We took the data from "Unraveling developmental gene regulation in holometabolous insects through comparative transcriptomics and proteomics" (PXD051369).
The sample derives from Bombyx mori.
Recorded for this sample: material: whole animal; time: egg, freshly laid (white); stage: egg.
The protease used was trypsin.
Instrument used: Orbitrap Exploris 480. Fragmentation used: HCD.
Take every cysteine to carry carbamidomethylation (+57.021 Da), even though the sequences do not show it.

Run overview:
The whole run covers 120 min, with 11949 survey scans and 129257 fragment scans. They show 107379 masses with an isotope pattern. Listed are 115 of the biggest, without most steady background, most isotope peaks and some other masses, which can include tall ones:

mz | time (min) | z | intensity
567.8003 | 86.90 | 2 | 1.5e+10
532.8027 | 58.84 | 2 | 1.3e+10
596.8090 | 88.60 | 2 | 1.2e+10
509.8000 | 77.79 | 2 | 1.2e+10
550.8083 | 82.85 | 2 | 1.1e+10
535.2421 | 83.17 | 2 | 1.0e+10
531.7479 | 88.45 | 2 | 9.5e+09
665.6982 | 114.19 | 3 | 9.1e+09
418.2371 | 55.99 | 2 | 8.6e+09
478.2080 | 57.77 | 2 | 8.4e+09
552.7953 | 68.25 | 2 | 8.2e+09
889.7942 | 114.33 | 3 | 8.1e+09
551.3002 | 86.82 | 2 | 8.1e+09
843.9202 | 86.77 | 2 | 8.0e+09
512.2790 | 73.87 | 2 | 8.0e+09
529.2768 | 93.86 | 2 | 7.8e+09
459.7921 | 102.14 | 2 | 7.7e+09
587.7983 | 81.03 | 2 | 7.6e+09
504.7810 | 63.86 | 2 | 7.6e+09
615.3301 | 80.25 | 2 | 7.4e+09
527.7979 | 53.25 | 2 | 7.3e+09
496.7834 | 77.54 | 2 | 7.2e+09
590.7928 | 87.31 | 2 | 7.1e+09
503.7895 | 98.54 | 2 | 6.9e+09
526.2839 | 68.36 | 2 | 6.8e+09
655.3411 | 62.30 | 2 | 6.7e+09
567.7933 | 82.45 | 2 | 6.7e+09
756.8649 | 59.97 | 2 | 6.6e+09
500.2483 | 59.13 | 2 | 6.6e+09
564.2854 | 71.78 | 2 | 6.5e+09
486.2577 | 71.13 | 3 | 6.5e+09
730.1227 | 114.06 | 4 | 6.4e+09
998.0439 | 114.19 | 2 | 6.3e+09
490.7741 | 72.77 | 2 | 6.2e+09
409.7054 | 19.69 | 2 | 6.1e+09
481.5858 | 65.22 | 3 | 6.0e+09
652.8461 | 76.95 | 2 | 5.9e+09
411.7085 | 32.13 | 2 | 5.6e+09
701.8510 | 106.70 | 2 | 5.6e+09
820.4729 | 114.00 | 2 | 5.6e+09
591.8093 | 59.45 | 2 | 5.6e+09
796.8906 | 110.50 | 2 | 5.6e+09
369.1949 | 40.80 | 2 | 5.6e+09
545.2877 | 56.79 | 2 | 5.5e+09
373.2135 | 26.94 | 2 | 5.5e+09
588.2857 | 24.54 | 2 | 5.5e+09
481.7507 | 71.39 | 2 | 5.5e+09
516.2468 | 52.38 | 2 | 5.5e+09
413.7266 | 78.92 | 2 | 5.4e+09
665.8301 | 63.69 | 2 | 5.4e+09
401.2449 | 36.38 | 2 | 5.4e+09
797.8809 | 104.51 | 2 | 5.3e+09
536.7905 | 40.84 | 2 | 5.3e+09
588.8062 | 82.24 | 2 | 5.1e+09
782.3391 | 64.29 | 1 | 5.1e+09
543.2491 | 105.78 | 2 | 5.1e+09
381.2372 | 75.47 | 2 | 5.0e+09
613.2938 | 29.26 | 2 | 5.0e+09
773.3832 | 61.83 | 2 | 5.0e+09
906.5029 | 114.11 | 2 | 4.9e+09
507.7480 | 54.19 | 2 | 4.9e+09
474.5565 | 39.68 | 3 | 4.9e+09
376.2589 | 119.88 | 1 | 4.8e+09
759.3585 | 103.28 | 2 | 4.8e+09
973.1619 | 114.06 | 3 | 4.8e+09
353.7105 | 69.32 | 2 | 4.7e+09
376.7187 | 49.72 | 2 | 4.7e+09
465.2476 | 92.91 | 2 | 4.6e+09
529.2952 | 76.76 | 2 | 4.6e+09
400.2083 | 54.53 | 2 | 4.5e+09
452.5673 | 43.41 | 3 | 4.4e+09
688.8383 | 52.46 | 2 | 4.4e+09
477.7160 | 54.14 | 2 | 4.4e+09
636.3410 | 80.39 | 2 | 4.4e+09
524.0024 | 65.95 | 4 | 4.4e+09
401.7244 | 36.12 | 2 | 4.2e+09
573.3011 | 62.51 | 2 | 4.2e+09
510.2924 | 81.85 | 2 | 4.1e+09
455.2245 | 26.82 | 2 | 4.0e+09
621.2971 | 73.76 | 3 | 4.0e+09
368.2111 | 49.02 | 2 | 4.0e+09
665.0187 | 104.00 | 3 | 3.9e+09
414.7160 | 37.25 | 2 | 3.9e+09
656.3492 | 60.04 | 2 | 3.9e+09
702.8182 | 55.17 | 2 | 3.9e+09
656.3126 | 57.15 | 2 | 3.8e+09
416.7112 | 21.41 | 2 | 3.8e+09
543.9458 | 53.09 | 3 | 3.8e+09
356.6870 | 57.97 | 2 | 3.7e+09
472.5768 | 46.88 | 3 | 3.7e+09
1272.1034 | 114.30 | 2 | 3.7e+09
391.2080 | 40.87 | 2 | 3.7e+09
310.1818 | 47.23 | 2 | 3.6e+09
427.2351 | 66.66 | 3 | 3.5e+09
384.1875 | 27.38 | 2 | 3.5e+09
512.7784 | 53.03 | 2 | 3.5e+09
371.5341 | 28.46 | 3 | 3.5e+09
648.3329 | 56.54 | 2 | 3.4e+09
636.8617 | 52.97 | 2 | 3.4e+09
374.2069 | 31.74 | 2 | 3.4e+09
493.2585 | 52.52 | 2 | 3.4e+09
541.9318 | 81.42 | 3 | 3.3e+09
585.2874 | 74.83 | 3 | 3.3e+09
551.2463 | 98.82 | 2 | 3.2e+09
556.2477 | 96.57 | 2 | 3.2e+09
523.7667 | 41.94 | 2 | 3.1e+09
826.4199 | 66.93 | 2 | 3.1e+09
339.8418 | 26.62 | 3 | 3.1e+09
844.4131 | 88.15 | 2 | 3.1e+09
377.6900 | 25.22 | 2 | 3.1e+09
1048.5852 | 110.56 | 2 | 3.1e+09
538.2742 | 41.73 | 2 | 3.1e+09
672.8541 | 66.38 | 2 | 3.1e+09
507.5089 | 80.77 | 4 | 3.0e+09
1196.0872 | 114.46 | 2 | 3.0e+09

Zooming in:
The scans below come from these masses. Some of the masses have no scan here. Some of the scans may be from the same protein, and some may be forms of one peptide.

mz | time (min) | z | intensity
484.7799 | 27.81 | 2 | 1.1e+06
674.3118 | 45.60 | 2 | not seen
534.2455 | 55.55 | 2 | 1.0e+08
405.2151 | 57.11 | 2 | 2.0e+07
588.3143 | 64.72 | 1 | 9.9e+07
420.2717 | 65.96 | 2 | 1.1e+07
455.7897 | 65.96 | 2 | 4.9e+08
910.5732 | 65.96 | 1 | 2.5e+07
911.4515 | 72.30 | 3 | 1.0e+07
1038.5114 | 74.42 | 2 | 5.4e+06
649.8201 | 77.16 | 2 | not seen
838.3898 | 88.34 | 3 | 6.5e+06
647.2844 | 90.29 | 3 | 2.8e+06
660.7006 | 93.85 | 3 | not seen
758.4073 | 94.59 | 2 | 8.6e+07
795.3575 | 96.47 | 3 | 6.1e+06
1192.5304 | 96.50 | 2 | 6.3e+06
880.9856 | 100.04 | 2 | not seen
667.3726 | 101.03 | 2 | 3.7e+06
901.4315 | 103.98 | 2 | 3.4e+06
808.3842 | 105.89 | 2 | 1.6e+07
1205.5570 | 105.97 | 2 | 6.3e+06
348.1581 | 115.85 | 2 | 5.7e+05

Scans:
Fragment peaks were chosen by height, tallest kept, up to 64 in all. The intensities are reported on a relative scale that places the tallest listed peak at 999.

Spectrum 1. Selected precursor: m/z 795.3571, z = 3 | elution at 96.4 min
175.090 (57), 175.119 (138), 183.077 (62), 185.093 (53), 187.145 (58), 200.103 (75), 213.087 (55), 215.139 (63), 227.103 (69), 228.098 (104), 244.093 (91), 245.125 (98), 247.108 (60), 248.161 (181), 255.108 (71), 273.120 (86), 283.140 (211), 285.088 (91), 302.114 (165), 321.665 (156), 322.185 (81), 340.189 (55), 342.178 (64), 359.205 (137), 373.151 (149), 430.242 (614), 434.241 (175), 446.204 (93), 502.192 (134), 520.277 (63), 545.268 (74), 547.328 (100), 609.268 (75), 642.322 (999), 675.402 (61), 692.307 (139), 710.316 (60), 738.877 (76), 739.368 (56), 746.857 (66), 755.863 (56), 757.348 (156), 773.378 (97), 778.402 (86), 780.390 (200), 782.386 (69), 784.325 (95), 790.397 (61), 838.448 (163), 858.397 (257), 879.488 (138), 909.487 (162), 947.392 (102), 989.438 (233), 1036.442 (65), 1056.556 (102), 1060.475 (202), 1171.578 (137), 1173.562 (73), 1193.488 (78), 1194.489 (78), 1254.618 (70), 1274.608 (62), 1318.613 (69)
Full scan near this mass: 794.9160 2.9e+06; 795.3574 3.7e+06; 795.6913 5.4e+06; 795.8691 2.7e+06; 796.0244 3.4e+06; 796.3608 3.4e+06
Labelled peaks: 175.119 is y1; 185.093 is internal-PS; 187.145 is internal-TL-28; 213.087 is internal-DP; 215.139 is internal-TL; 227.103 is internal-EP; 245.125 is y2-17; 283.140 is internal-PGQ; 302.114 is b2; 321.665 is y6^2; 342.178 is y3-17; 359.205 is y3; 373.151 is b3; 430.242 is y4; 446.204 is internal-PGQY; 502.192 is b4; 545.268 is y5; 609.268 is internal-PGQYY; 642.322 is y6; 710.316 is internal-PGQYYT; 757.348 is y7; 784.325 is b7; 858.397 is y8; 947.392 is b8; 989.438 is y9; 1060.475 is y10; 1173.562 is y11; 1193.488 is b10-18; 1194.489 is b10-18 isotope; 1274.608 is y12
Possible peptides:
1) WDAEPGQYYTLAMTDPDAPSR | 0.99
From: a variant or close relative of OV-16 antigen (A0A8R2AGK3)

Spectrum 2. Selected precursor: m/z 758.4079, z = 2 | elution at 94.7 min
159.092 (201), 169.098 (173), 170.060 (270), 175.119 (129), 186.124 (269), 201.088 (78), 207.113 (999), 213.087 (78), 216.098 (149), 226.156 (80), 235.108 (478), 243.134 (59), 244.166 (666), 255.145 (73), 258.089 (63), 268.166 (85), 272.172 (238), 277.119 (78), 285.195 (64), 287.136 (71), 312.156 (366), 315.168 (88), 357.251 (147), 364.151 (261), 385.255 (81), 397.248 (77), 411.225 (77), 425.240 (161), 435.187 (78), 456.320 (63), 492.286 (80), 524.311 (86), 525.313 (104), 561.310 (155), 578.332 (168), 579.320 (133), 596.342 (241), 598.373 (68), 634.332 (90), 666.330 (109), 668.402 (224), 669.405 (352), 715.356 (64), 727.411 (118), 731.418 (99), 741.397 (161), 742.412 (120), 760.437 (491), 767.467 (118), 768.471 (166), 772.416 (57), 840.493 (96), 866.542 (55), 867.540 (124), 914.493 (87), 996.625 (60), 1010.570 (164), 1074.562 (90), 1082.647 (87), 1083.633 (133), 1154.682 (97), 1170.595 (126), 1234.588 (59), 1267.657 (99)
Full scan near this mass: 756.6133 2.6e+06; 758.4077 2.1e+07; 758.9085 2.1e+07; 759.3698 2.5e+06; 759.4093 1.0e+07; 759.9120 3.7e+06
Labelled peaks: 207.113 is a2; 226.156 is y2-18; 235.108 is b2; 244.166 is y2; 287.136 is internal-ASQ; 312.156 is internal-VPD; 315.168 is internal-SQV; 357.251 is y3; 364.151 is b3; 411.225 is internal-VVPD; 425.240 is internal-PDVI; 435.187 is b4; 456.320 is y4; 668.402 is y6; 767.467 is y7; 866.542 is y8
Possible peptides:
1) SFEASQVVPDVIPK | 0.99
From: OV-16 antigen (A0A8R2AGK3)
Looks chimeric with: WPCSM[+15.9949]LENVLPR [z=2] - 175.119 is y1; 272.172 is y2; 385.255 is y3; 727.411 is y6; 840.493 is y7; 1074.562 is y9; 1234.588 is y10

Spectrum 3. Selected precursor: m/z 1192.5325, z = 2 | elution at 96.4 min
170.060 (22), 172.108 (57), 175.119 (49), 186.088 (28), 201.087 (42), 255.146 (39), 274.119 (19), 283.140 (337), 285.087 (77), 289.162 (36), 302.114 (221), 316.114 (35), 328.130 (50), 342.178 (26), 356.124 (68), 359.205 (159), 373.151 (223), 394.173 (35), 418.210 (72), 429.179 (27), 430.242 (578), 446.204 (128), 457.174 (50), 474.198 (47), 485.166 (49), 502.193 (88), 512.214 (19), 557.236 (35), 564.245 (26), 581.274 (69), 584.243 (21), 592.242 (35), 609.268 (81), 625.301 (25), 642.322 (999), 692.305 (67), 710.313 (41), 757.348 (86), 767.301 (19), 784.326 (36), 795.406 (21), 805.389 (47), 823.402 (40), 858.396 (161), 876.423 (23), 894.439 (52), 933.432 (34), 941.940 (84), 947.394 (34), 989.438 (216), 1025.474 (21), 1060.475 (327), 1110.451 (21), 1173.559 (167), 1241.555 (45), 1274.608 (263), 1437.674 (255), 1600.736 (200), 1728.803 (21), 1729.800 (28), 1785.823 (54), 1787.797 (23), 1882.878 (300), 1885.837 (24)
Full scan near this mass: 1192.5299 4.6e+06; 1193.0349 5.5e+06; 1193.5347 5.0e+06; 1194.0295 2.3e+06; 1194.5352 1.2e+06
The same neutral mass as scan 1, in a different charge state and at about the same time. Recurring here: that scan's y4, y6, y7, y8, y9, y10, y11 and y12.
Labelled peaks: 175.119 is y1; 186.088 is internal-GQ; 201.087 is internal-AE; 274.119 is a2; 283.140 is internal-PGQ; 302.114 is b2; 316.114 is internal-DAE; 342.178 is y3-17; 359.205 is y3; 373.151 is b3; 430.242 is y4; 446.204 is internal-PGQY; 474.198 is a4; 502.193 is b4; 512.214 is internal-GQYY; 609.268 is internal-PGQYY; 625.301 is y6-17; 642.322 is y6; 710.313 is internal-PGQYYT; 757.348 is y7; 767.301 is b7-17; 784.326 is b7; 858.396 is y8; 933.432 is y17-17^2; 941.940 is y17^2; 947.394 is b8; 989.438 is y9; 1060.475 is y10; 1110.451 is b9; 1173.559 is y11; 1274.608 is y12; 1437.674 is y13; 1600.736 is y14; 1728.803 is y15; 1729.800 is y15 isotope; 1785.823 is y16; 1882.878 is y17
Possible peptides:
1) WDAEPGQYYTLAMTDPDAPSR | 0.99
From: a variant or close relative of OV-16 antigen (A0A8R2AGK3)

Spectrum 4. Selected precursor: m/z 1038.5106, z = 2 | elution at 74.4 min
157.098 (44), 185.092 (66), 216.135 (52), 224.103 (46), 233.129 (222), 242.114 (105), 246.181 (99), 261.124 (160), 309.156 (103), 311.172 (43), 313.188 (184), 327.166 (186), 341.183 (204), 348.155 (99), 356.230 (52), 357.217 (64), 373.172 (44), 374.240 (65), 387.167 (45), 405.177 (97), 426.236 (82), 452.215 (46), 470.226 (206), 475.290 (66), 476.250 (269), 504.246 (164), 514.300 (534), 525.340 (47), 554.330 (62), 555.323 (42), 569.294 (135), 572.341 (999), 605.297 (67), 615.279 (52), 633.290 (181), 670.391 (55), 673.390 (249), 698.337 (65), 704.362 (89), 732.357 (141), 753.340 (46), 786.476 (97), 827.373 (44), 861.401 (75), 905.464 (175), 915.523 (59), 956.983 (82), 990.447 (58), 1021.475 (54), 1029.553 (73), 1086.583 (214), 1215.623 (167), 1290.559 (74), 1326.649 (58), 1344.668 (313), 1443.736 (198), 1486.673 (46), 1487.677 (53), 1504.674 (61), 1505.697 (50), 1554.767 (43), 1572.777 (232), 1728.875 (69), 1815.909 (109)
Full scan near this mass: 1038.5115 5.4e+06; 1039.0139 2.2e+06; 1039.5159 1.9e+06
Labelled peaks: 157.098 is internal-GV; 185.092 is internal-PS; 224.103 is internal-PSG-18; 233.129 is a2; 242.114 is internal-PSG; 246.181 is y2; 261.124 is b2; 309.156 is internal-PTQ-18; 327.166 is internal-PTQ; 341.183 is internal-PSGV; 348.155 is b3; 356.230 is y3-18; 357.217 is y3-17; 373.172 is internal-SGVE; 374.240 is y3; 387.167 is b4-18; 405.177 is b4; 426.236 is internal-PTQV; 470.226 is internal-PSGVE; 475.290 is y4; 476.250 is a5; 504.246 is b5; 554.330 is y5-18; 569.294 is internal-PSGVEV; 572.341 is y5; 605.297 is a6; 615.279 is b6-18; 633.290 is b6; 673.390 is y6; 704.362 is a7; 732.357 is b7; 786.476 is y7; 861.401 is b8; 915.523 is y8; 956.983 is y18^2; 990.447 is b9; 1029.553 is y9; 1086.583 is y10; 1215.623 is y11; 1290.559 is b12; 1326.649 is y12-18; 1344.668 is y12; 1443.736 is y13; 1486.673 is b14-18; 1487.677 is b14-18 isotope; 1504.674 is b14; 1554.767 is y14-18; 1572.777 is y14; 1728.875 is y16; 1815.909 is y17
Possible peptides:
1) YPSGVEVEEGNELTPTQVK | 0.99
From: OV-16 antigen (A0A8R2AGK3)

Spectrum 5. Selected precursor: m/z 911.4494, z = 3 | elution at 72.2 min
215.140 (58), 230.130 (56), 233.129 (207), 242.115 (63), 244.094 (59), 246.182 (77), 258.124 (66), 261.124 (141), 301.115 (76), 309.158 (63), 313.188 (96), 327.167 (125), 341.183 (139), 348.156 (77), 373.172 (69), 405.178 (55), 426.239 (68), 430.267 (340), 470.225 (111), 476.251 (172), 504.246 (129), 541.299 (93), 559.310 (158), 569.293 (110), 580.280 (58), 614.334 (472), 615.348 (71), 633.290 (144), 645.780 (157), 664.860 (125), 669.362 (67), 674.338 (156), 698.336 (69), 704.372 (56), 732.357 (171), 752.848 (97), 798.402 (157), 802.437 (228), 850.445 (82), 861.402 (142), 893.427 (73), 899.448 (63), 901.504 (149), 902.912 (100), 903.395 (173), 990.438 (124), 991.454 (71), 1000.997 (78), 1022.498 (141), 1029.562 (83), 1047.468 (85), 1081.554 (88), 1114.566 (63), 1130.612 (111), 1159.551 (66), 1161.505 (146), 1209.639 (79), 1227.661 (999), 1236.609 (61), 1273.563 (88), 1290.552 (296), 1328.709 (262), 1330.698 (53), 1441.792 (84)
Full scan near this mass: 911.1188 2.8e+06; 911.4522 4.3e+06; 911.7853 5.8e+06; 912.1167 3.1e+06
Labelled peaks: 215.140 is internal-LT; 233.129 is a2; 244.094 is internal-NE; 246.182 is y2; 261.124 is b2; 301.115 is internal-EGN; 309.158 is internal-PTQ-18; 327.167 is internal-PTQ; 348.156 is b3; 373.172 is internal-KDE; 405.178 is b4; 426.239 is internal-PTQV; 430.267 is y4; 470.225 is internal-KDEP; 476.251 is a5; 504.246 is b5; 541.299 is y5-18; 559.310 is y5; 614.334 is y11^2; 633.290 is b6; 664.860 is y12^2; 669.362 is internal-PTQVKD; 674.338 is y6; 732.357 is b7; 802.437 is y7; 861.402 is b8; 901.504 is y8; 990.438 is b9; 1029.562 is y9; 1047.468 is b10; 1130.612 is y10; 1161.505 is b11; 1227.661 is y11; 1290.552 is b12; 1328.709 is y12; 1441.792 is y13
Possible peptides:
1) PYSGVEVEEGNELTPTQVKDEPSVK with an M+1 precursor | 0.45
2) YPSGVEVEEGNELTPTQVKDEPSVK with an M+1 precursor | 0.30
3) anything else | 0.25
Two adjacent residues could be the other way round.

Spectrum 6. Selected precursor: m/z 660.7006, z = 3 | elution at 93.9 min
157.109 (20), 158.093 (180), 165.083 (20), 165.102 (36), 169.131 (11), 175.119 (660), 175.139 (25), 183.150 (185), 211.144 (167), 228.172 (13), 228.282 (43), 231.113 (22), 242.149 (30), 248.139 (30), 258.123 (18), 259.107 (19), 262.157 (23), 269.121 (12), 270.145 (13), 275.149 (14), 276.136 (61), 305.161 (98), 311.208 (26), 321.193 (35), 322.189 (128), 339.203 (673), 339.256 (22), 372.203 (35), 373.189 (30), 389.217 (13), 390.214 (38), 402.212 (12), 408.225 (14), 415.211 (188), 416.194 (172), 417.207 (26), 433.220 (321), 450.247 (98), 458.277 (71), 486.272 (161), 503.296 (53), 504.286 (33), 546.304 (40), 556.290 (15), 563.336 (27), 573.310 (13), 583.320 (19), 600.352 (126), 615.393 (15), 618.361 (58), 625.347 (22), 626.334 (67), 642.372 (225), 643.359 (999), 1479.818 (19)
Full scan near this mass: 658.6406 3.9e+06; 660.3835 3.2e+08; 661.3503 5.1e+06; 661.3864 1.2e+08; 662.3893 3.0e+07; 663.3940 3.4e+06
Labelled peaks: none
Possible peptides: unknown

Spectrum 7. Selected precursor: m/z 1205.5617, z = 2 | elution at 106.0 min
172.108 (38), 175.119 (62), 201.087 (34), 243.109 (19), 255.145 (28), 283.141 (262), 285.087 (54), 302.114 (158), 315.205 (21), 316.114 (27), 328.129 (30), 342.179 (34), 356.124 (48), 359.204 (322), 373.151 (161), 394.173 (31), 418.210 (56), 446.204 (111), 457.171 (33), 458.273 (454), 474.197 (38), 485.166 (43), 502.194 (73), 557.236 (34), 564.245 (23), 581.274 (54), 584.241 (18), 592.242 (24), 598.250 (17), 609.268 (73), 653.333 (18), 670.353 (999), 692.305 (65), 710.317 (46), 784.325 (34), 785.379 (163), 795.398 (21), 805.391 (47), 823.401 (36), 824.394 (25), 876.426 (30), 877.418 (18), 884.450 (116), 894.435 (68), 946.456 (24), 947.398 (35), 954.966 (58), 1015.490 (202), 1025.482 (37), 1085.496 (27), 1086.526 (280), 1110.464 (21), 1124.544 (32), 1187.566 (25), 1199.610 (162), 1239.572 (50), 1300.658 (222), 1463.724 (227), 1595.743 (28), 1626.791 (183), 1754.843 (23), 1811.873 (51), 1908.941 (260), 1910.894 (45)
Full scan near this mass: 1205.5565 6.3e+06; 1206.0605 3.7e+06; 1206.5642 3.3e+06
Labelled peaks: 175.119 is y1; 201.087 is internal-AE; 283.141 is internal-PGQ; 302.114 is b2; 316.114 is internal-DAE; 342.179 is y3-17; 359.204 is y3; 373.151 is b3; 446.204 is internal-PGQY; 458.273 is y4; 474.197 is a4; 502.194 is b4; 609.268 is internal-PGQYY; 670.353 is y6; 710.317 is internal-PGQYYT; 784.325 is b7; 785.379 is y7; 805.391 is y14-17^2; 884.450 is y8; 946.456 is y17-17^2; 947.398 is b8; 954.966 is y17^2; 1015.490 is y9; 1086.526 is y10; 1110.464 is b9; 1199.610 is y11; 1300.658 is y12; 1463.724 is y13; 1626.791 is y14; 1754.843 is y15; 1811.873 is y16
Possible peptides:
1) WDAEPGQYYTLAMVDPDVPSR | 0.90
From: OV-16 antigen (A0A8R2AGK3)

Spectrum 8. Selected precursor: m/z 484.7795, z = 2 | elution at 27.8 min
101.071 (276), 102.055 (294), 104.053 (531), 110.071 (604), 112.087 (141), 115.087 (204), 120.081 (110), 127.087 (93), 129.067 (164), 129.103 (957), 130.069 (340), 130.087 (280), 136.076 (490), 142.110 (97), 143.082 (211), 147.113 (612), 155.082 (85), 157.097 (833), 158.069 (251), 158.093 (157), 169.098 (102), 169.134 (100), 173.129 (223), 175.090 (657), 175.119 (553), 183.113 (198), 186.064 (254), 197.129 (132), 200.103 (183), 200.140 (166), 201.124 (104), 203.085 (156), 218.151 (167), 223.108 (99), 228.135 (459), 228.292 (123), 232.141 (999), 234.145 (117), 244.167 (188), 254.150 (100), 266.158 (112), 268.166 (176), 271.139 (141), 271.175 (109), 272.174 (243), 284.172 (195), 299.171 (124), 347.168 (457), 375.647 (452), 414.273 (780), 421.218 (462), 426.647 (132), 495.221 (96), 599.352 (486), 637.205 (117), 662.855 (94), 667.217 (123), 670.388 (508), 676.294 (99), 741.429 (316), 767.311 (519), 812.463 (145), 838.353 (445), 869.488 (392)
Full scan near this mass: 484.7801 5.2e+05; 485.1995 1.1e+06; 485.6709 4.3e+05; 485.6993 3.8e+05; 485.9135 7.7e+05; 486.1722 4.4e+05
Labelled peaks: 101.071 is immonium Q; 129.103 is a2; 130.087 is y1-17; 147.113 is y1; 157.097 is b2; 200.103 is internal-GAA; 200.140 is a3; 201.124 is y2-17; 218.151 is y2; 228.135 is b3; 268.166 is internal-PVA; 271.139 is internal-GAAA; 271.175 is a4; 299.171 is b4; 414.273 is y4; 599.352 is y6; 670.388 is y7; 741.429 is y8; 812.463 is y9; 869.488 is y10
Possible peptides:
1) VGAAAGQPVAK | 0.99
From: Phosphofurin acidic cluster sorting protein 1 (A0A8R2M8M4)

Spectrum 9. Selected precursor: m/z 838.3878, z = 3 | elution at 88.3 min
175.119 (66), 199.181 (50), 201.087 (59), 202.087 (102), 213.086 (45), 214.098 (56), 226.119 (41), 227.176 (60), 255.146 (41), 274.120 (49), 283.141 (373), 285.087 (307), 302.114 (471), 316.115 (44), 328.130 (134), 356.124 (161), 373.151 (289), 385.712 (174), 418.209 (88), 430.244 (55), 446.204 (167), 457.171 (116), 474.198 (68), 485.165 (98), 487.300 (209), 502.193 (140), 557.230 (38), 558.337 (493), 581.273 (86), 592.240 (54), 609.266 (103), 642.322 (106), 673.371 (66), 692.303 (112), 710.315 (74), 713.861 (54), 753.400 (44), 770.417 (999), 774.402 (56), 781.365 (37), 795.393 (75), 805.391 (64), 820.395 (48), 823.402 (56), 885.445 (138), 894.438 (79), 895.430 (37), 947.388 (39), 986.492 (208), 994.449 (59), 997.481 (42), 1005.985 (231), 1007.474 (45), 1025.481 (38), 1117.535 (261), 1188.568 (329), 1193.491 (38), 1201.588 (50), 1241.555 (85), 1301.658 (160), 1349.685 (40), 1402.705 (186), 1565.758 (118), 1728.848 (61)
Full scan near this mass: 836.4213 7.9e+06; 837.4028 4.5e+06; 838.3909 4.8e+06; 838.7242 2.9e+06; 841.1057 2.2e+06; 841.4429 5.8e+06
Labelled peaks: 201.087 is internal-AE; 213.086 is internal-DP; 274.120 is a2; 283.141 is internal-PGQ; 302.114 is b2; 316.115 is internal-DAE; 373.151 is b3; 385.712 is y7^2; 446.204 is internal-PGQY; 474.198 is a4; 487.300 is y4; 502.193 is b4; 558.337 is y5; 609.266 is internal-PGQYY; 642.322 is y12-18^2; 673.371 is y6; 710.315 is internal-PGQYYT; 770.417 is y7; 885.445 is y8; 947.388 is b8; 986.492 is y9; 997.481 is y18-17^2; 1005.985 is y18^2; 1117.535 is y10; 1188.568 is y11; 1193.491 is b10-18; 1301.658 is y12; 1402.705 is y13; 1565.758 is y14
Possible peptides:
1) WDAEPGQYYTLAMTDPDAPSRK with an M+1 precursor | 0.99
From: a variant or close relative of OV-16 antigen (A0A8R2AGK3)

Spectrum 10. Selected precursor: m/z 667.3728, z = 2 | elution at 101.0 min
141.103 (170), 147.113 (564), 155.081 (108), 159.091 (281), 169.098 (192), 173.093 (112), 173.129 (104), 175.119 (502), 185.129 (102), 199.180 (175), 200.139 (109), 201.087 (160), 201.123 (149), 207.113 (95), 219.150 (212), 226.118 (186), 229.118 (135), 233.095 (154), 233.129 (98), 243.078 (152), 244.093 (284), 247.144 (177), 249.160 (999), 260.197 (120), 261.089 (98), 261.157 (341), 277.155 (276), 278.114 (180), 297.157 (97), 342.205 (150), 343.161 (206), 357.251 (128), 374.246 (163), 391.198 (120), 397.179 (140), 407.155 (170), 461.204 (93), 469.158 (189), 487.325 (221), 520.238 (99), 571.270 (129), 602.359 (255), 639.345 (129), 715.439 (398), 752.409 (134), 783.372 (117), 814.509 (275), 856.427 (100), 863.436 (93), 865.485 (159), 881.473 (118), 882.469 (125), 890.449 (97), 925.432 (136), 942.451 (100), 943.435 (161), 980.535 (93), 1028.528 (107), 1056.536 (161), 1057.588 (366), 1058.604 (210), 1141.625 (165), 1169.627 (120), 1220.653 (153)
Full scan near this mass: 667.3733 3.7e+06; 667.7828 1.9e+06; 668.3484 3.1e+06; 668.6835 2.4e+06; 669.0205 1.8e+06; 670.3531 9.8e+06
Labelled peaks: 147.113 is y1; 249.160 is a2; 261.157 is y2; 277.155 is b2; 342.205 is internal-EVI; 343.161 is internal-NEV; 374.246 is y3; 391.198 is b3; 407.155 is internal-YNE; 487.325 is y4; 520.238 is b4; 602.359 is y5; 715.439 is y6; 814.509 is y7; 1057.588 is y9; 1169.627 is b10-18; 1220.653 is y10
Possible peptides:
1) IYNEVIDLLNK | 0.99
From: 28S ribosomal protein S27, mitochondrial (A0A8R1WHZ8)

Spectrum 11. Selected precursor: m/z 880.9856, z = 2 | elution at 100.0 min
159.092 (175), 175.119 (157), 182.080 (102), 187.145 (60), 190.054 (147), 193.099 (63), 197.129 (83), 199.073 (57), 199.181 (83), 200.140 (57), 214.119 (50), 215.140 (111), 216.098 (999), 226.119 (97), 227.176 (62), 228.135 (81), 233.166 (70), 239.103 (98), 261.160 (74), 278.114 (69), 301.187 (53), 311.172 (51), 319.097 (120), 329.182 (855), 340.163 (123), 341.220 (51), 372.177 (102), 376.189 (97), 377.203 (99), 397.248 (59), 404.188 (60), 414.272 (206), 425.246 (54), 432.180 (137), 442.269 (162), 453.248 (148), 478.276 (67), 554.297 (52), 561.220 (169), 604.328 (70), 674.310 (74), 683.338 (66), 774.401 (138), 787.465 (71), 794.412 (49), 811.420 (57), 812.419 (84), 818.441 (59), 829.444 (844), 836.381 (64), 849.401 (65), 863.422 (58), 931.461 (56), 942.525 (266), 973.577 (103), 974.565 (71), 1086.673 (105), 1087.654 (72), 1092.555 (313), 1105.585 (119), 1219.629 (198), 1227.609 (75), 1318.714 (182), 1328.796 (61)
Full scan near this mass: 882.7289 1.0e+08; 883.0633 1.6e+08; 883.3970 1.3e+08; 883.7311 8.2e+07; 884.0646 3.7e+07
Labelled peaks: 187.145 is internal-IT-28; 197.129 is internal-IT-18; 199.073 is b2-17; 199.181 is internal-LI-28; 200.140 is internal-NL-28; 214.119 is internal-VN; 215.140 is internal-IT; 216.098 is b2; 226.119 is internal-PQ; 227.176 is internal-LI; 228.135 is internal-NL; 278.114 is internal-NY; 301.187 is a3; 311.172 is b3-18; 329.182 is b3; 340.163 is internal-PQN; 341.220 is internal-NLI; 377.203 is y3; 414.272 is a4; 425.246 is b4-17; 442.269 is b4; 453.248 is internal-LPQN; 554.297 is internal-PQNIT; 604.328 is y5; 683.338 is internal-PQNITE; 811.420 is y7-18; 812.419 is y7-17; 818.441 is b7; 829.444 is y7; 942.525 is y8; 1105.585 is y9; 1219.629 is y10; 1318.714 is y11
Possible peptides:
1) TNLIVNYLPQNITEK with an M+1 precursor | 0.99
From: RRM domain-containing protein (692349, A0A8R2C7B0)

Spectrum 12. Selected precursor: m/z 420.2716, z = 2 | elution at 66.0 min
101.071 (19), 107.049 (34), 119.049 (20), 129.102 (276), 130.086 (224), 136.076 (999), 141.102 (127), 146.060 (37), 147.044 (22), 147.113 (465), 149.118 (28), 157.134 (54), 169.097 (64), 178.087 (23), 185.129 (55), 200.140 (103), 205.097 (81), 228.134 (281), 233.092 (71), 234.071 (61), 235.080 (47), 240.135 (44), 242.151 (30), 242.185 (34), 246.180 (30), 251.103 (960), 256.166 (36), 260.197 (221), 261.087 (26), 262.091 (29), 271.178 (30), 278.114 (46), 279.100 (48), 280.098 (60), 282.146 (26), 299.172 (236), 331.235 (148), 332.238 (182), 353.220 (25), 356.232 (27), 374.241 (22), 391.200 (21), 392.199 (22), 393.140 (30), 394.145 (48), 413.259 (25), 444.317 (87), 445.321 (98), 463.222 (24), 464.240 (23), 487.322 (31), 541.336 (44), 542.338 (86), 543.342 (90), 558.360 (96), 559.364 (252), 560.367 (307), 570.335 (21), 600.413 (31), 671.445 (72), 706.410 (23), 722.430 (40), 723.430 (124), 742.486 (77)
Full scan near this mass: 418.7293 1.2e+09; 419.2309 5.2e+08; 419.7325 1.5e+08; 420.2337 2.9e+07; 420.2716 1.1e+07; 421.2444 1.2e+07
Labelled peaks: 101.071 is immonium Q; 129.102 is y1-18; 130.086 is y1-17; 141.102 is a2; 147.113 is y1; 169.097 is b2; 240.135 is b3; 246.180 is y2; 353.220 is b4; 356.232 is y3-18; 374.241 is y3; 487.322 is y4; 600.413 is y5; 671.445 is y6; 742.486 is y7
Possible peptides:
1) PAALLQVK | 0.99
From: OV-16 antigen (A0A8R2AGK3)

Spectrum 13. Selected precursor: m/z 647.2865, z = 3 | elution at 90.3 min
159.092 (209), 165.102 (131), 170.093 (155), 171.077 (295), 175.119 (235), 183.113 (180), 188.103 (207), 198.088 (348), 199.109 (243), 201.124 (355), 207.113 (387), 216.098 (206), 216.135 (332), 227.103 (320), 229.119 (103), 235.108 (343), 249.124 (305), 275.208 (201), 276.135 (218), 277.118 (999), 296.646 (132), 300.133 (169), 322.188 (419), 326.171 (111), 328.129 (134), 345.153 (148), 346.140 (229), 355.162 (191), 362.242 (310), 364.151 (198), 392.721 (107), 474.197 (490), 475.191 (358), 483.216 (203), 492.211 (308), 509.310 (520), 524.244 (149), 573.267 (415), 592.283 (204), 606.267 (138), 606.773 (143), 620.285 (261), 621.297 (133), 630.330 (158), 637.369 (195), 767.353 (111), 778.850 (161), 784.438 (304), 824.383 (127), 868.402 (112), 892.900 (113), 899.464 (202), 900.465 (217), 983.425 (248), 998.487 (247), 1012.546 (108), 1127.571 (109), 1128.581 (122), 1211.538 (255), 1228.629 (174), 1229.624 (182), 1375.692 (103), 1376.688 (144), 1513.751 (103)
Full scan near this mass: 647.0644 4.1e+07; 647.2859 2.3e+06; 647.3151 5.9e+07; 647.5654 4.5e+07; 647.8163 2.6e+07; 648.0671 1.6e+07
Labelled peaks: none
Possible peptides: none found
A peptide near this m/z would explain some peaks: QSFEVPEQQHFTDLDFQFSKK [z=4] - 216.098 is b2; 275.208 is y2; 362.242 is y3; 492.211 is b4; 509.310 is y4; 637.369 is y5; 784.438 is y6; 899.464 is y7; 1012.546 is y8; 1127.571 is y9; 1228.629 is y10; 1375.692 is y11

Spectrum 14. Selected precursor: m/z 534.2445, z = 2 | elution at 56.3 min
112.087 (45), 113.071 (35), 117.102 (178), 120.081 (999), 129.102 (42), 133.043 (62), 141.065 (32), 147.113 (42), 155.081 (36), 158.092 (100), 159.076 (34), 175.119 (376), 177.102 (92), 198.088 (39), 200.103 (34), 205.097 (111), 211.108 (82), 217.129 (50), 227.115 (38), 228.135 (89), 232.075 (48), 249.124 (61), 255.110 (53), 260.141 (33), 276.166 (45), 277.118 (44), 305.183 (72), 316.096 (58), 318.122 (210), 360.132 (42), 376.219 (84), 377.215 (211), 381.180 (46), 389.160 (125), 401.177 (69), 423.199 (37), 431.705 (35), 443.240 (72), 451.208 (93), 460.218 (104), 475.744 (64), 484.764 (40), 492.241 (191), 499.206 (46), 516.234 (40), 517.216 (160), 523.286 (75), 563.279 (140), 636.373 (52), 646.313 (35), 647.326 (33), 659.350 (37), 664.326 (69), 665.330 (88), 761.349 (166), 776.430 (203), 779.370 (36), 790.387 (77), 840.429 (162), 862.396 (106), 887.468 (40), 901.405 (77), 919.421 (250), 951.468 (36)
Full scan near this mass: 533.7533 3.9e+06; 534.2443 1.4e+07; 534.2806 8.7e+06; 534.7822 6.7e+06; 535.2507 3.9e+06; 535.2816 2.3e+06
Labelled peaks: none
Possible peptides: unknown
A peptide near this m/z would explain some peaks: VQGM[+15.9949]LFAGTK [z=2] - 147.113 is y1; 228.135 is b2; 305.183 is y3; 376.219 is y4; 523.286 is y5; 636.373 is y6; 840.429 is y8

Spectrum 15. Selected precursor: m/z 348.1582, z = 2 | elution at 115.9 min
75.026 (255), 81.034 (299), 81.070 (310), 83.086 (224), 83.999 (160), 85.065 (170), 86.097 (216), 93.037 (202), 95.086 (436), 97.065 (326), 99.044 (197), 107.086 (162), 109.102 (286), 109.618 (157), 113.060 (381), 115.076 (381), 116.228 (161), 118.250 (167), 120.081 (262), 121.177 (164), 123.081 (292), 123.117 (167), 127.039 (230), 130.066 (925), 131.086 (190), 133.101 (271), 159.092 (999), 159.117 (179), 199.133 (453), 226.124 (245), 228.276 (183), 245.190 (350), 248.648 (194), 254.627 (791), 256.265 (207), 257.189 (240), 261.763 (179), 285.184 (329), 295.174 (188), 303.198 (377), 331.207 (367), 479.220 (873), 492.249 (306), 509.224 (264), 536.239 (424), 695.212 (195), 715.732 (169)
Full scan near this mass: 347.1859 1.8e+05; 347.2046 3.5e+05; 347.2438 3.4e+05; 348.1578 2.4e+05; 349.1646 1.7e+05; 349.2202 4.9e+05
Labelled peaks: none
Possible peptides: unassigned

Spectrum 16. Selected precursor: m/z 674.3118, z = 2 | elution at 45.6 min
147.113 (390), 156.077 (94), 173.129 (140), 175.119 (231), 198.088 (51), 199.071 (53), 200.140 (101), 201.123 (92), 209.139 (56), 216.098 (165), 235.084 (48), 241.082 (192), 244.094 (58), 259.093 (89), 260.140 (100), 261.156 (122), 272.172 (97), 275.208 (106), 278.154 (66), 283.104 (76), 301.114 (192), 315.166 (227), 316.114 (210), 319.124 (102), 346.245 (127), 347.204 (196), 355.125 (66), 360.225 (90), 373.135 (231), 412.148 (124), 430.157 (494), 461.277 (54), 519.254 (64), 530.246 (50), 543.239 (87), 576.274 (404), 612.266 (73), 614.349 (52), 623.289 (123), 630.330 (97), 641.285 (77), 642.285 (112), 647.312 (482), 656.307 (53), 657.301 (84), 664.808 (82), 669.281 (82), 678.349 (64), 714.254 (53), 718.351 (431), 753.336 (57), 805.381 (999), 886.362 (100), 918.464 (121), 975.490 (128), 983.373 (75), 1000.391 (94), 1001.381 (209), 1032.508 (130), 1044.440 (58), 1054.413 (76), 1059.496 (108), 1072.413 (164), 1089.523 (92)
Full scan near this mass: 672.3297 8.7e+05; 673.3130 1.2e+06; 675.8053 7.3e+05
Labelled peaks: 173.129 is internal-LS-28; 175.119 is y1; 201.123 is internal-LS; 241.082 is b2-18; 244.094 is internal-EGG; 259.093 is b2; 301.114 is internal-EGGG; 315.166 is internal-GGLS; 316.114 is b3; 347.204 is y3; 355.125 is b4-18; 373.135 is b4; 412.148 is b5-18; 430.157 is b5; 519.254 is y5; 543.239 is b6; 576.274 is y6; 612.266 is b7-18; 647.312 is y7; 718.351 is y8; 805.381 is y9; 918.464 is y10; 975.490 is y11; 1032.508 is y12; 1089.523 is y13
Possible peptides:
1) [+42.0106]-SEGGGLSAAGGDTAR | 0.99
From: RRM domain-containing protein (692349, A0A8R2C7B0)

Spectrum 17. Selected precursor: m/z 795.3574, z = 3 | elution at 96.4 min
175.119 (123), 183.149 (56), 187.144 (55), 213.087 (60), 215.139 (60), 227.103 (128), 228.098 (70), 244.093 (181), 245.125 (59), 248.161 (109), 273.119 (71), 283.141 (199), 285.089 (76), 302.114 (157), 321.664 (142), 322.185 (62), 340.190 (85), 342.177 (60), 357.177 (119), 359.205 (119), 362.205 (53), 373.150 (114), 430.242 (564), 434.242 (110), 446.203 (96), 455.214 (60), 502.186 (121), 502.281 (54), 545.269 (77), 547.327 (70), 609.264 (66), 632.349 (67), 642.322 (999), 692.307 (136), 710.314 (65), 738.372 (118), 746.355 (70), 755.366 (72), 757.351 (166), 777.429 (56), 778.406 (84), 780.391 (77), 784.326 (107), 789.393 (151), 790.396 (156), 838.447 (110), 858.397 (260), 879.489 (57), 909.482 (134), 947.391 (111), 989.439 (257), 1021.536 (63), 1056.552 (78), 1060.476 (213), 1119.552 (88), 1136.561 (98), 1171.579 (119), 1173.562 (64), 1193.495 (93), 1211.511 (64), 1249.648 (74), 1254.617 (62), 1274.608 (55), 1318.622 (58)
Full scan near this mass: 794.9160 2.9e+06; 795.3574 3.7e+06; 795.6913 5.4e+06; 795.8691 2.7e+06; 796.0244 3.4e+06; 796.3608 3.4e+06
Same neutral mass as scan 3, in a different charge state and at about the same time. Recurring here: that scan's y4, y6, y7, y8, y9, y10, y11 and y12.
Labelled peaks: 175.119 is y1; 187.144 is internal-TL-28; 213.087 is internal-DP; 215.139 is internal-TL; 227.103 is internal-EP; 245.125 is y2-17; 283.141 is internal-PGQ; 302.114 is b2; 321.664 is y6^2; 342.177 is y3-17; 359.205 is y3; 373.150 is b3; 430.242 is y4; 446.203 is internal-PGQY; 545.269 is y5; 609.264 is internal-PGQYY; 642.322 is y6; 710.314 is internal-PGQYYT; 757.351 is y7; 784.326 is b7; 858.397 is y8; 947.391 is b8; 989.439 is y9; 1060.476 is y10; 1173.562 is y11; 1193.495 is b10-18; 1211.511 is b10; 1274.608 is y12
Possible peptides:
1) WDAEPGQYYTLAMTDPDAPSR | 0.99
From: a variant or close relative of OV-16 antigen (A0A8R2AGK3)

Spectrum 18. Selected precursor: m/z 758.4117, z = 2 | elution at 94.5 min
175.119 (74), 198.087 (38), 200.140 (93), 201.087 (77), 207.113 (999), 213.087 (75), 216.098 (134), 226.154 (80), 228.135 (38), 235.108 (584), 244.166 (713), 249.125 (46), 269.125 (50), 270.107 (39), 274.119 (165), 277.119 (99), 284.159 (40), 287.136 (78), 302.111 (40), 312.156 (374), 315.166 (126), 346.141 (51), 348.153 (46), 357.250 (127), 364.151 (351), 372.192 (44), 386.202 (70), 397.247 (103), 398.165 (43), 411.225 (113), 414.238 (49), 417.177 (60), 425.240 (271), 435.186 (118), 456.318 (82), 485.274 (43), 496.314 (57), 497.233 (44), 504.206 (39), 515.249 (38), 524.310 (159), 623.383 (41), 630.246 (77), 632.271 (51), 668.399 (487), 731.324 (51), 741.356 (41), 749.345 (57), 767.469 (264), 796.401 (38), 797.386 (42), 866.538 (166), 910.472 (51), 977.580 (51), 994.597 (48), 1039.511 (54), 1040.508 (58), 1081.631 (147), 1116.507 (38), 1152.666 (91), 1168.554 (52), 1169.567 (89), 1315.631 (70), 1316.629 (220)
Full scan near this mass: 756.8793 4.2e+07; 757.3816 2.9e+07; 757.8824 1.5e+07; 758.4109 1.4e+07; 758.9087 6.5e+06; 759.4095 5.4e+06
Same precursor as scan 2 and at about the same time. The peaks in common include that scan's b3, b4, y2, y3, y4, y6, y7 and y8.
Labelled peaks: 198.087 is internal-SQ-18; 200.140 is internal-QV-28; 201.087 is internal-EA; 207.113 is a2; 213.087 is internal-PD; 216.098 is internal-SQ; 226.154 is y2-18; 228.135 is internal-QV; 235.108 is b2; 244.166 is y2; 249.125 is internal-FE-28; 269.125 is internal-ASQ-18; 277.119 is internal-FE; 287.136 is internal-ASQ; 312.156 is internal-VPD; 315.166 is internal-SQV; 346.141 is b3-18; 348.153 is internal-FEA; 357.250 is y3; 364.151 is b3; 386.202 is internal-ASQV; 411.225 is internal-VVPD; 414.238 is internal-SQVV; 417.177 is b4-18; 425.240 is internal-PDVI; 435.186 is b4; 456.318 is y4; 504.206 is b5-18; 632.271 is b6-18; 668.399 is y6; 749.345 is b7; 767.469 is y7; 866.538 is y8; 977.580 is y9-17; 994.597 is y9; 1081.631 is y10; 1152.666 is y11
Possible peptides:
1) SFEASQVVPDVIPK | 0.90
From: OV-16 antigen (A0A8R2AGK3)

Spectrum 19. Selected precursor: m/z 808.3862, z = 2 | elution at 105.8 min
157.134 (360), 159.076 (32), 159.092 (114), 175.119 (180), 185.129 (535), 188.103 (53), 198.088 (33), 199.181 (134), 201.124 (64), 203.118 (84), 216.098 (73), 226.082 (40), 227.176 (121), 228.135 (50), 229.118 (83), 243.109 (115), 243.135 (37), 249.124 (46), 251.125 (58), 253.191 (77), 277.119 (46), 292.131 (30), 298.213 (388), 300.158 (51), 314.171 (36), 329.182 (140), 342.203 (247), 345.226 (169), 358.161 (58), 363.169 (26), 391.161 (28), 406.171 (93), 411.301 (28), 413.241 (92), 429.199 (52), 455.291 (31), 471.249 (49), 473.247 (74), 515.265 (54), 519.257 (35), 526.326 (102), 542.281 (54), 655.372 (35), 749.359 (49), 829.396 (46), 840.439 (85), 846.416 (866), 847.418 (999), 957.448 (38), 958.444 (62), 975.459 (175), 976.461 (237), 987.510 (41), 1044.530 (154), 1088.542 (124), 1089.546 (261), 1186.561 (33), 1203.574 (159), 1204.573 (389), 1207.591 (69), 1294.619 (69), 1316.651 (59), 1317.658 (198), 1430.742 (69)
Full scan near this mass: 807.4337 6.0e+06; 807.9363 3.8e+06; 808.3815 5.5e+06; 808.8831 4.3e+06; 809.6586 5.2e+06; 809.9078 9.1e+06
Labelled peaks: 159.076 is b2; 175.119 is y1; 391.161 is b4-18; 840.439 is y7; 987.510 is y8; 1044.530 is y9; 1207.591 is y10; 1294.619 is y11
Possible peptides:
1) TGYSYGFGFVNFTR | 0.90
From: RRM domain-containing protein (692349, A0A8R2C7B0)
Looks chimeric with: AILLDLEPGTMDAVR [z=2] - 185.129 is b2; 298.213 is b3; 345.226 is y3; 526.326 is b5; 749.359 is y7; 846.416 is y8; 975.459 is y9; 1088.542 is y10; 1203.574 is y11; 1316.651 is y12

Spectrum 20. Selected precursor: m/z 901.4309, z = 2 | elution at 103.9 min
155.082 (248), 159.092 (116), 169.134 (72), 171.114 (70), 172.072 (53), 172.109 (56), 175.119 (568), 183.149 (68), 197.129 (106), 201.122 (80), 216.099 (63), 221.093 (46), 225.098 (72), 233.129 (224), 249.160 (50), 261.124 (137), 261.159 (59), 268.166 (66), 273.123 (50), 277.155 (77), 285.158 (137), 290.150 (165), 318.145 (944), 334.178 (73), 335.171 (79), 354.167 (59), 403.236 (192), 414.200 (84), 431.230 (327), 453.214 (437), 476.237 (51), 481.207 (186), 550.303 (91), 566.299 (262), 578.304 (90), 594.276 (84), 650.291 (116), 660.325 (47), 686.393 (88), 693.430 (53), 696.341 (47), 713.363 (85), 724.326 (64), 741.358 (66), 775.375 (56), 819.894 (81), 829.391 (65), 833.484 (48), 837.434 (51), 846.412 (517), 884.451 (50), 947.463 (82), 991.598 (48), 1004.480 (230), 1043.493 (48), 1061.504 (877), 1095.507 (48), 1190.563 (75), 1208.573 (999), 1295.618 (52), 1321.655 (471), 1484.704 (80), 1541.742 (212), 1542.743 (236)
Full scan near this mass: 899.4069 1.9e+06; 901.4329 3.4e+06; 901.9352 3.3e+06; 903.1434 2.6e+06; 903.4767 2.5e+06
Labelled peaks: 155.082 is internal-PG; 159.092 is immonium W; 169.134 is internal-PV-28; 175.119 is y1; 197.129 is internal-PV; 216.099 is internal-GGT; 221.093 is internal-GY; 233.129 is a2; 249.160 is internal-YL-28; 261.124 is b2; 261.159 is internal-LF; 273.123 is y2-17; 277.155 is internal-YL; 318.145 is b3; 334.178 is internal-GYL; 431.230 is internal-PGYL; 453.214 is a4; 481.207 is b4; 650.291 is y5; 713.363 is a6; 741.358 is b6; 819.894 is y15^2; 829.391 is y7-17; 846.412 is y7; 947.463 is y8; 1004.480 is y9; 1043.493 is y10-18; 1061.504 is y10; 1190.563 is y11-18; 1208.573 is y11; 1321.655 is y12; 1541.742 is y14; 1542.743 is y14 isotope
Possible peptides:
1) YPGYLFGGTPVSSWDR | 0.99
From: RRM domain-containing protein (692349, A0A8R2C7B0)

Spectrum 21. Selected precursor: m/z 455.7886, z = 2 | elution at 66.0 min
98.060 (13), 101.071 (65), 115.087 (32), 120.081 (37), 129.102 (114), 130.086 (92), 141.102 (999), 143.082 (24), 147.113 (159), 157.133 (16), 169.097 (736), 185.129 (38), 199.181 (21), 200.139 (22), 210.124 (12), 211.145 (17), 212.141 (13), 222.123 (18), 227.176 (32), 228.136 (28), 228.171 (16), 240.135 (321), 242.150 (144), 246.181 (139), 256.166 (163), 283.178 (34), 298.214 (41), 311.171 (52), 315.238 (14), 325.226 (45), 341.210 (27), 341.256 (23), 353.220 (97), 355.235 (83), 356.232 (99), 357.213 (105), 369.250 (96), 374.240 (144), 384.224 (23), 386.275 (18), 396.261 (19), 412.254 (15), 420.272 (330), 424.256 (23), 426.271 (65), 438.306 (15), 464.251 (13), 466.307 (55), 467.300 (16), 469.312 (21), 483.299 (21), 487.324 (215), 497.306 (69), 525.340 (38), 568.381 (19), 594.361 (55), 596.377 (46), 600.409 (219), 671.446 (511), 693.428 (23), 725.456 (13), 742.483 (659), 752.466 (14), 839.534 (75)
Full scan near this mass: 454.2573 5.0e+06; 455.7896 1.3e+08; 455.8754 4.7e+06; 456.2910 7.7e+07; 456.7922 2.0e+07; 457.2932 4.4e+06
Against scan 12, the neutral mass is about 71.03 Da heavier. The two peak together, so the shorter may have broken off the longer in the ion source. Shared peaks include that scan's y1, y2, y3, y4, y5, y6 and y7. Shifted by that mass: that scan's b2 to 240.135 (b3 here), b3 to 311.171 (b4 here), b4 to 424.256 (b5 here).
Labelled peaks: 101.071 is immonium Q; 115.087 is internal-AA-28; 129.102 is y1-18; 130.086 is y1-17; 141.102 is a2; 143.082 is internal-AA; 147.113 is y1; 157.133 is internal-AL-28; 169.097 is b2; 185.129 is internal-AL; 199.181 is internal-LL-28; 200.139 is internal-QV-28; 212.141 is a3; 222.123 is b3-18; 227.176 is internal-LL; 228.136 is internal-QV; 228.171 is y2-18; 240.135 is b3; 242.150 is internal-LQ; 246.181 is y2; 256.166 is internal-AAL; 283.178 is a4; 298.214 is internal-ALL; 311.171 is b4; 353.220 is internal-PAAL; 355.235 is internal-LLQ; 356.232 is y3-18; 357.213 is y3-17; 369.250 is internal-AALL; 374.240 is y3; 396.261 is a5; 420.272 is y8^2; 424.256 is b5; 426.271 is internal-ALLQ; 469.312 is y4-18; 487.324 is y4; 594.361 is internal-PAALLQ; 600.409 is y5; 671.446 is y6; 725.456 is y7-17; 742.483 is y7; 839.534 is y8
Possible peptides:
1) APAALLQVK | 0.99
From: OV-16 antigen (A0A8R2AGK3)

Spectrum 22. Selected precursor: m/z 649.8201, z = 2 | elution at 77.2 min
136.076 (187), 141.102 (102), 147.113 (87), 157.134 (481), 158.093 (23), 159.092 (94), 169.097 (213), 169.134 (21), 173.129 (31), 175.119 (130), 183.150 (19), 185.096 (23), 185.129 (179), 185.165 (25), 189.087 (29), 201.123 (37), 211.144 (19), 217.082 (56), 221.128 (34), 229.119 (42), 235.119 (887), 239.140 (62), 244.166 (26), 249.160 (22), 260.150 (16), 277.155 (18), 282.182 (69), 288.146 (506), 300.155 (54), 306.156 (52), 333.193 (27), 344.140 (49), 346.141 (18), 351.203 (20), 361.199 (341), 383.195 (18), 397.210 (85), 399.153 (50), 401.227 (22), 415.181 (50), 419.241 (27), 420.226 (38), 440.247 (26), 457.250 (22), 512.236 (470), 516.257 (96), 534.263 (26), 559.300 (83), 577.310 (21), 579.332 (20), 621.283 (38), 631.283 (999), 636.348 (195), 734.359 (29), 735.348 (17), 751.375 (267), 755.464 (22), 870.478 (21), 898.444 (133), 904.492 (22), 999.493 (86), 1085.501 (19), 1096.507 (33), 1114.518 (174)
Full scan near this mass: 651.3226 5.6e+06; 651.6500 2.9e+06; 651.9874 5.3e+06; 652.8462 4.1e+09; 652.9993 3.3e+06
Labelled peaks: 136.076 is immonium Y; 157.134 is a2; 158.093 is y1-17; 175.119 is y1; 185.129 is b2; 300.155 is b3; 383.195 is b4-18; 636.348 is y5; 751.375 is y6; 898.444 is y7; 999.493 is y8; 1096.507 is y9-18; 1114.518 is y9
Possible peptides:
1) AIDTFN[+0.9840]GYQLR | 0.99
From: RRM domain-containing protein (692349, A0A8R2C7B0)

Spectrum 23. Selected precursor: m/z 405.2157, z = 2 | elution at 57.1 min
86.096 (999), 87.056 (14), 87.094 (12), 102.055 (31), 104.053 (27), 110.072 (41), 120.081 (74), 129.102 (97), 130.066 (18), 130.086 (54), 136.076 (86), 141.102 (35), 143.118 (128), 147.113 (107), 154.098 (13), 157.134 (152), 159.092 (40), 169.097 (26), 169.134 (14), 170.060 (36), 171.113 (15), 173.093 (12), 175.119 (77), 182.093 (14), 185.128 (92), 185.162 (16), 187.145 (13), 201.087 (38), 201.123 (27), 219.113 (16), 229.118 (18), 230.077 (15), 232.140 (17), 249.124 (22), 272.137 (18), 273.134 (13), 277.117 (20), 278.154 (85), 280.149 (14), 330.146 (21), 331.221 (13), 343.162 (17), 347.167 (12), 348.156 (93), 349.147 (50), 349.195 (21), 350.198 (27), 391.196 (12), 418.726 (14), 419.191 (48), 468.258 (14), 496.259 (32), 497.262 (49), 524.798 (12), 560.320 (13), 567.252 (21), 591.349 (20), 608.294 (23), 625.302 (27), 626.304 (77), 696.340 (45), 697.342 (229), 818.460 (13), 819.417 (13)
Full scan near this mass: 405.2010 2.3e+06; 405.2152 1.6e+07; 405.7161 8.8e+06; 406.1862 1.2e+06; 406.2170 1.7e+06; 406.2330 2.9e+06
Labelled peaks: 86.096 is immonium L/I; 102.055 is immonium E; 104.053 is immonium M; 120.081 is immonium F; 129.102 is y1-18; 130.086 is y1-17; 147.113 is y1; 157.134 is a2; 173.093 is internal-AE-28; 185.128 is b2; 201.087 is internal-AE; 219.113 is internal-FA; 249.124 is internal-EF-28; 277.117 is internal-EF; 278.154 is y2; 330.146 is internal-AEF-18; 348.156 is internal-AEF; 419.191 is internal-AEFA; 496.259 is y4; 625.302 is y5; 696.340 is y6
Possible peptides:
1) IAEFAMK | 0.99
From: OV-16 antigen (A0A8R2AGK3)

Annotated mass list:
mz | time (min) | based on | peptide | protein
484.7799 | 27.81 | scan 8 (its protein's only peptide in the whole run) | VGAAAGQPVAK | Phosphofurin acidic cluster sorting protein 1 (A0A8R2M8M4) (rests on one peptide)
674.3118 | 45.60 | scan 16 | [+42.0106]-SEGGGLSAAGGDTAR | RRM domain-containing protein (A0A8R2C7B0)
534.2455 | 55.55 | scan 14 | unknown | -
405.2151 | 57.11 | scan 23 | IAEFAMK | OV-16 antigen (A0A8R2AGK3)
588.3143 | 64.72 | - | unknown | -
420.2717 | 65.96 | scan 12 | PAALLQVK | OV-16 antigen (A0A8R2AGK3)
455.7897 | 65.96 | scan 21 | APAALLQVK | OV-16 antigen (A0A8R2AGK3)
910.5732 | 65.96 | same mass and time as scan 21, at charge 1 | APAALLQVK | OV-16 antigen (A0A8R2AGK3)
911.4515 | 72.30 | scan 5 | PYSGVEVEEGNELTPTQVKDEPSVK with an M+1 precursor (only a guess) | -
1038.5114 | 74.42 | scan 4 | YPSGVEVEEGNELTPTQVK | OV-16 antigen (A0A8R2AGK3)
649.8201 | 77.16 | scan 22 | AIDTFN[+0.9840]GYQLR | RRM domain-containing protein (A0A8R2C7B0)
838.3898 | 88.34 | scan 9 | WDAEPGQYYTLAMTDPDAPSRK with an M+1 precursor | a variant or close relative of OV-16 antigen (A0A8R2AGK3)
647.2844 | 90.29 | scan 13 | unknown | -
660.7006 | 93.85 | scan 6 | unknown | -
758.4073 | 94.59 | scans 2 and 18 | SFEASQVVPDVIPK | OV-16 antigen (A0A8R2AGK3)
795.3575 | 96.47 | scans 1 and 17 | WDAEPGQYYTLAMTDPDAPSR | a variant or close relative of OV-16 antigen (A0A8R2AGK3)
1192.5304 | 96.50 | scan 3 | WDAEPGQYYTLAMTDPDAPSR | a variant or close relative of OV-16 antigen (A0A8R2AGK3)
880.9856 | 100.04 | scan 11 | TNLIVNYLPQNITEK with an M+1 precursor | RRM domain-containing protein (A0A8R2C7B0)
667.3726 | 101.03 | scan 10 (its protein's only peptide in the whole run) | IYNEVIDLLNK | 28S ribosomal protein S27, mitochondrial (A0A8R1WHZ8) (rests on one peptide)
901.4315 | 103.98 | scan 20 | YPGYLFGGTPVSSWDR | RRM domain-containing protein (A0A8R2C7B0)
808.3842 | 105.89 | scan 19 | TGYSYGFGFVNFTR | RRM domain-containing protein (A0A8R2C7B0)
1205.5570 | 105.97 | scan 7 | WDAEPGQYYTLAMVDPDVPSR | OV-16 antigen (A0A8R2AGK3)
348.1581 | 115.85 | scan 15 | unknown | -

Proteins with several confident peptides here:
- Scans 1, 2, 3, 4, 7, 9, 12, 17, 18, 21 and 23: 8 peptides of OV-16 antigen (A0A8R2AGK3) or of its close relatives.
- Scans 11, 16, 19, 20 and 22: 5 peptides of RRM domain-containing protein (692349, A0A8R2C7B0). These scans cover residues 5-20, 48-77, 100-113 and 120-130 of its 336 residues.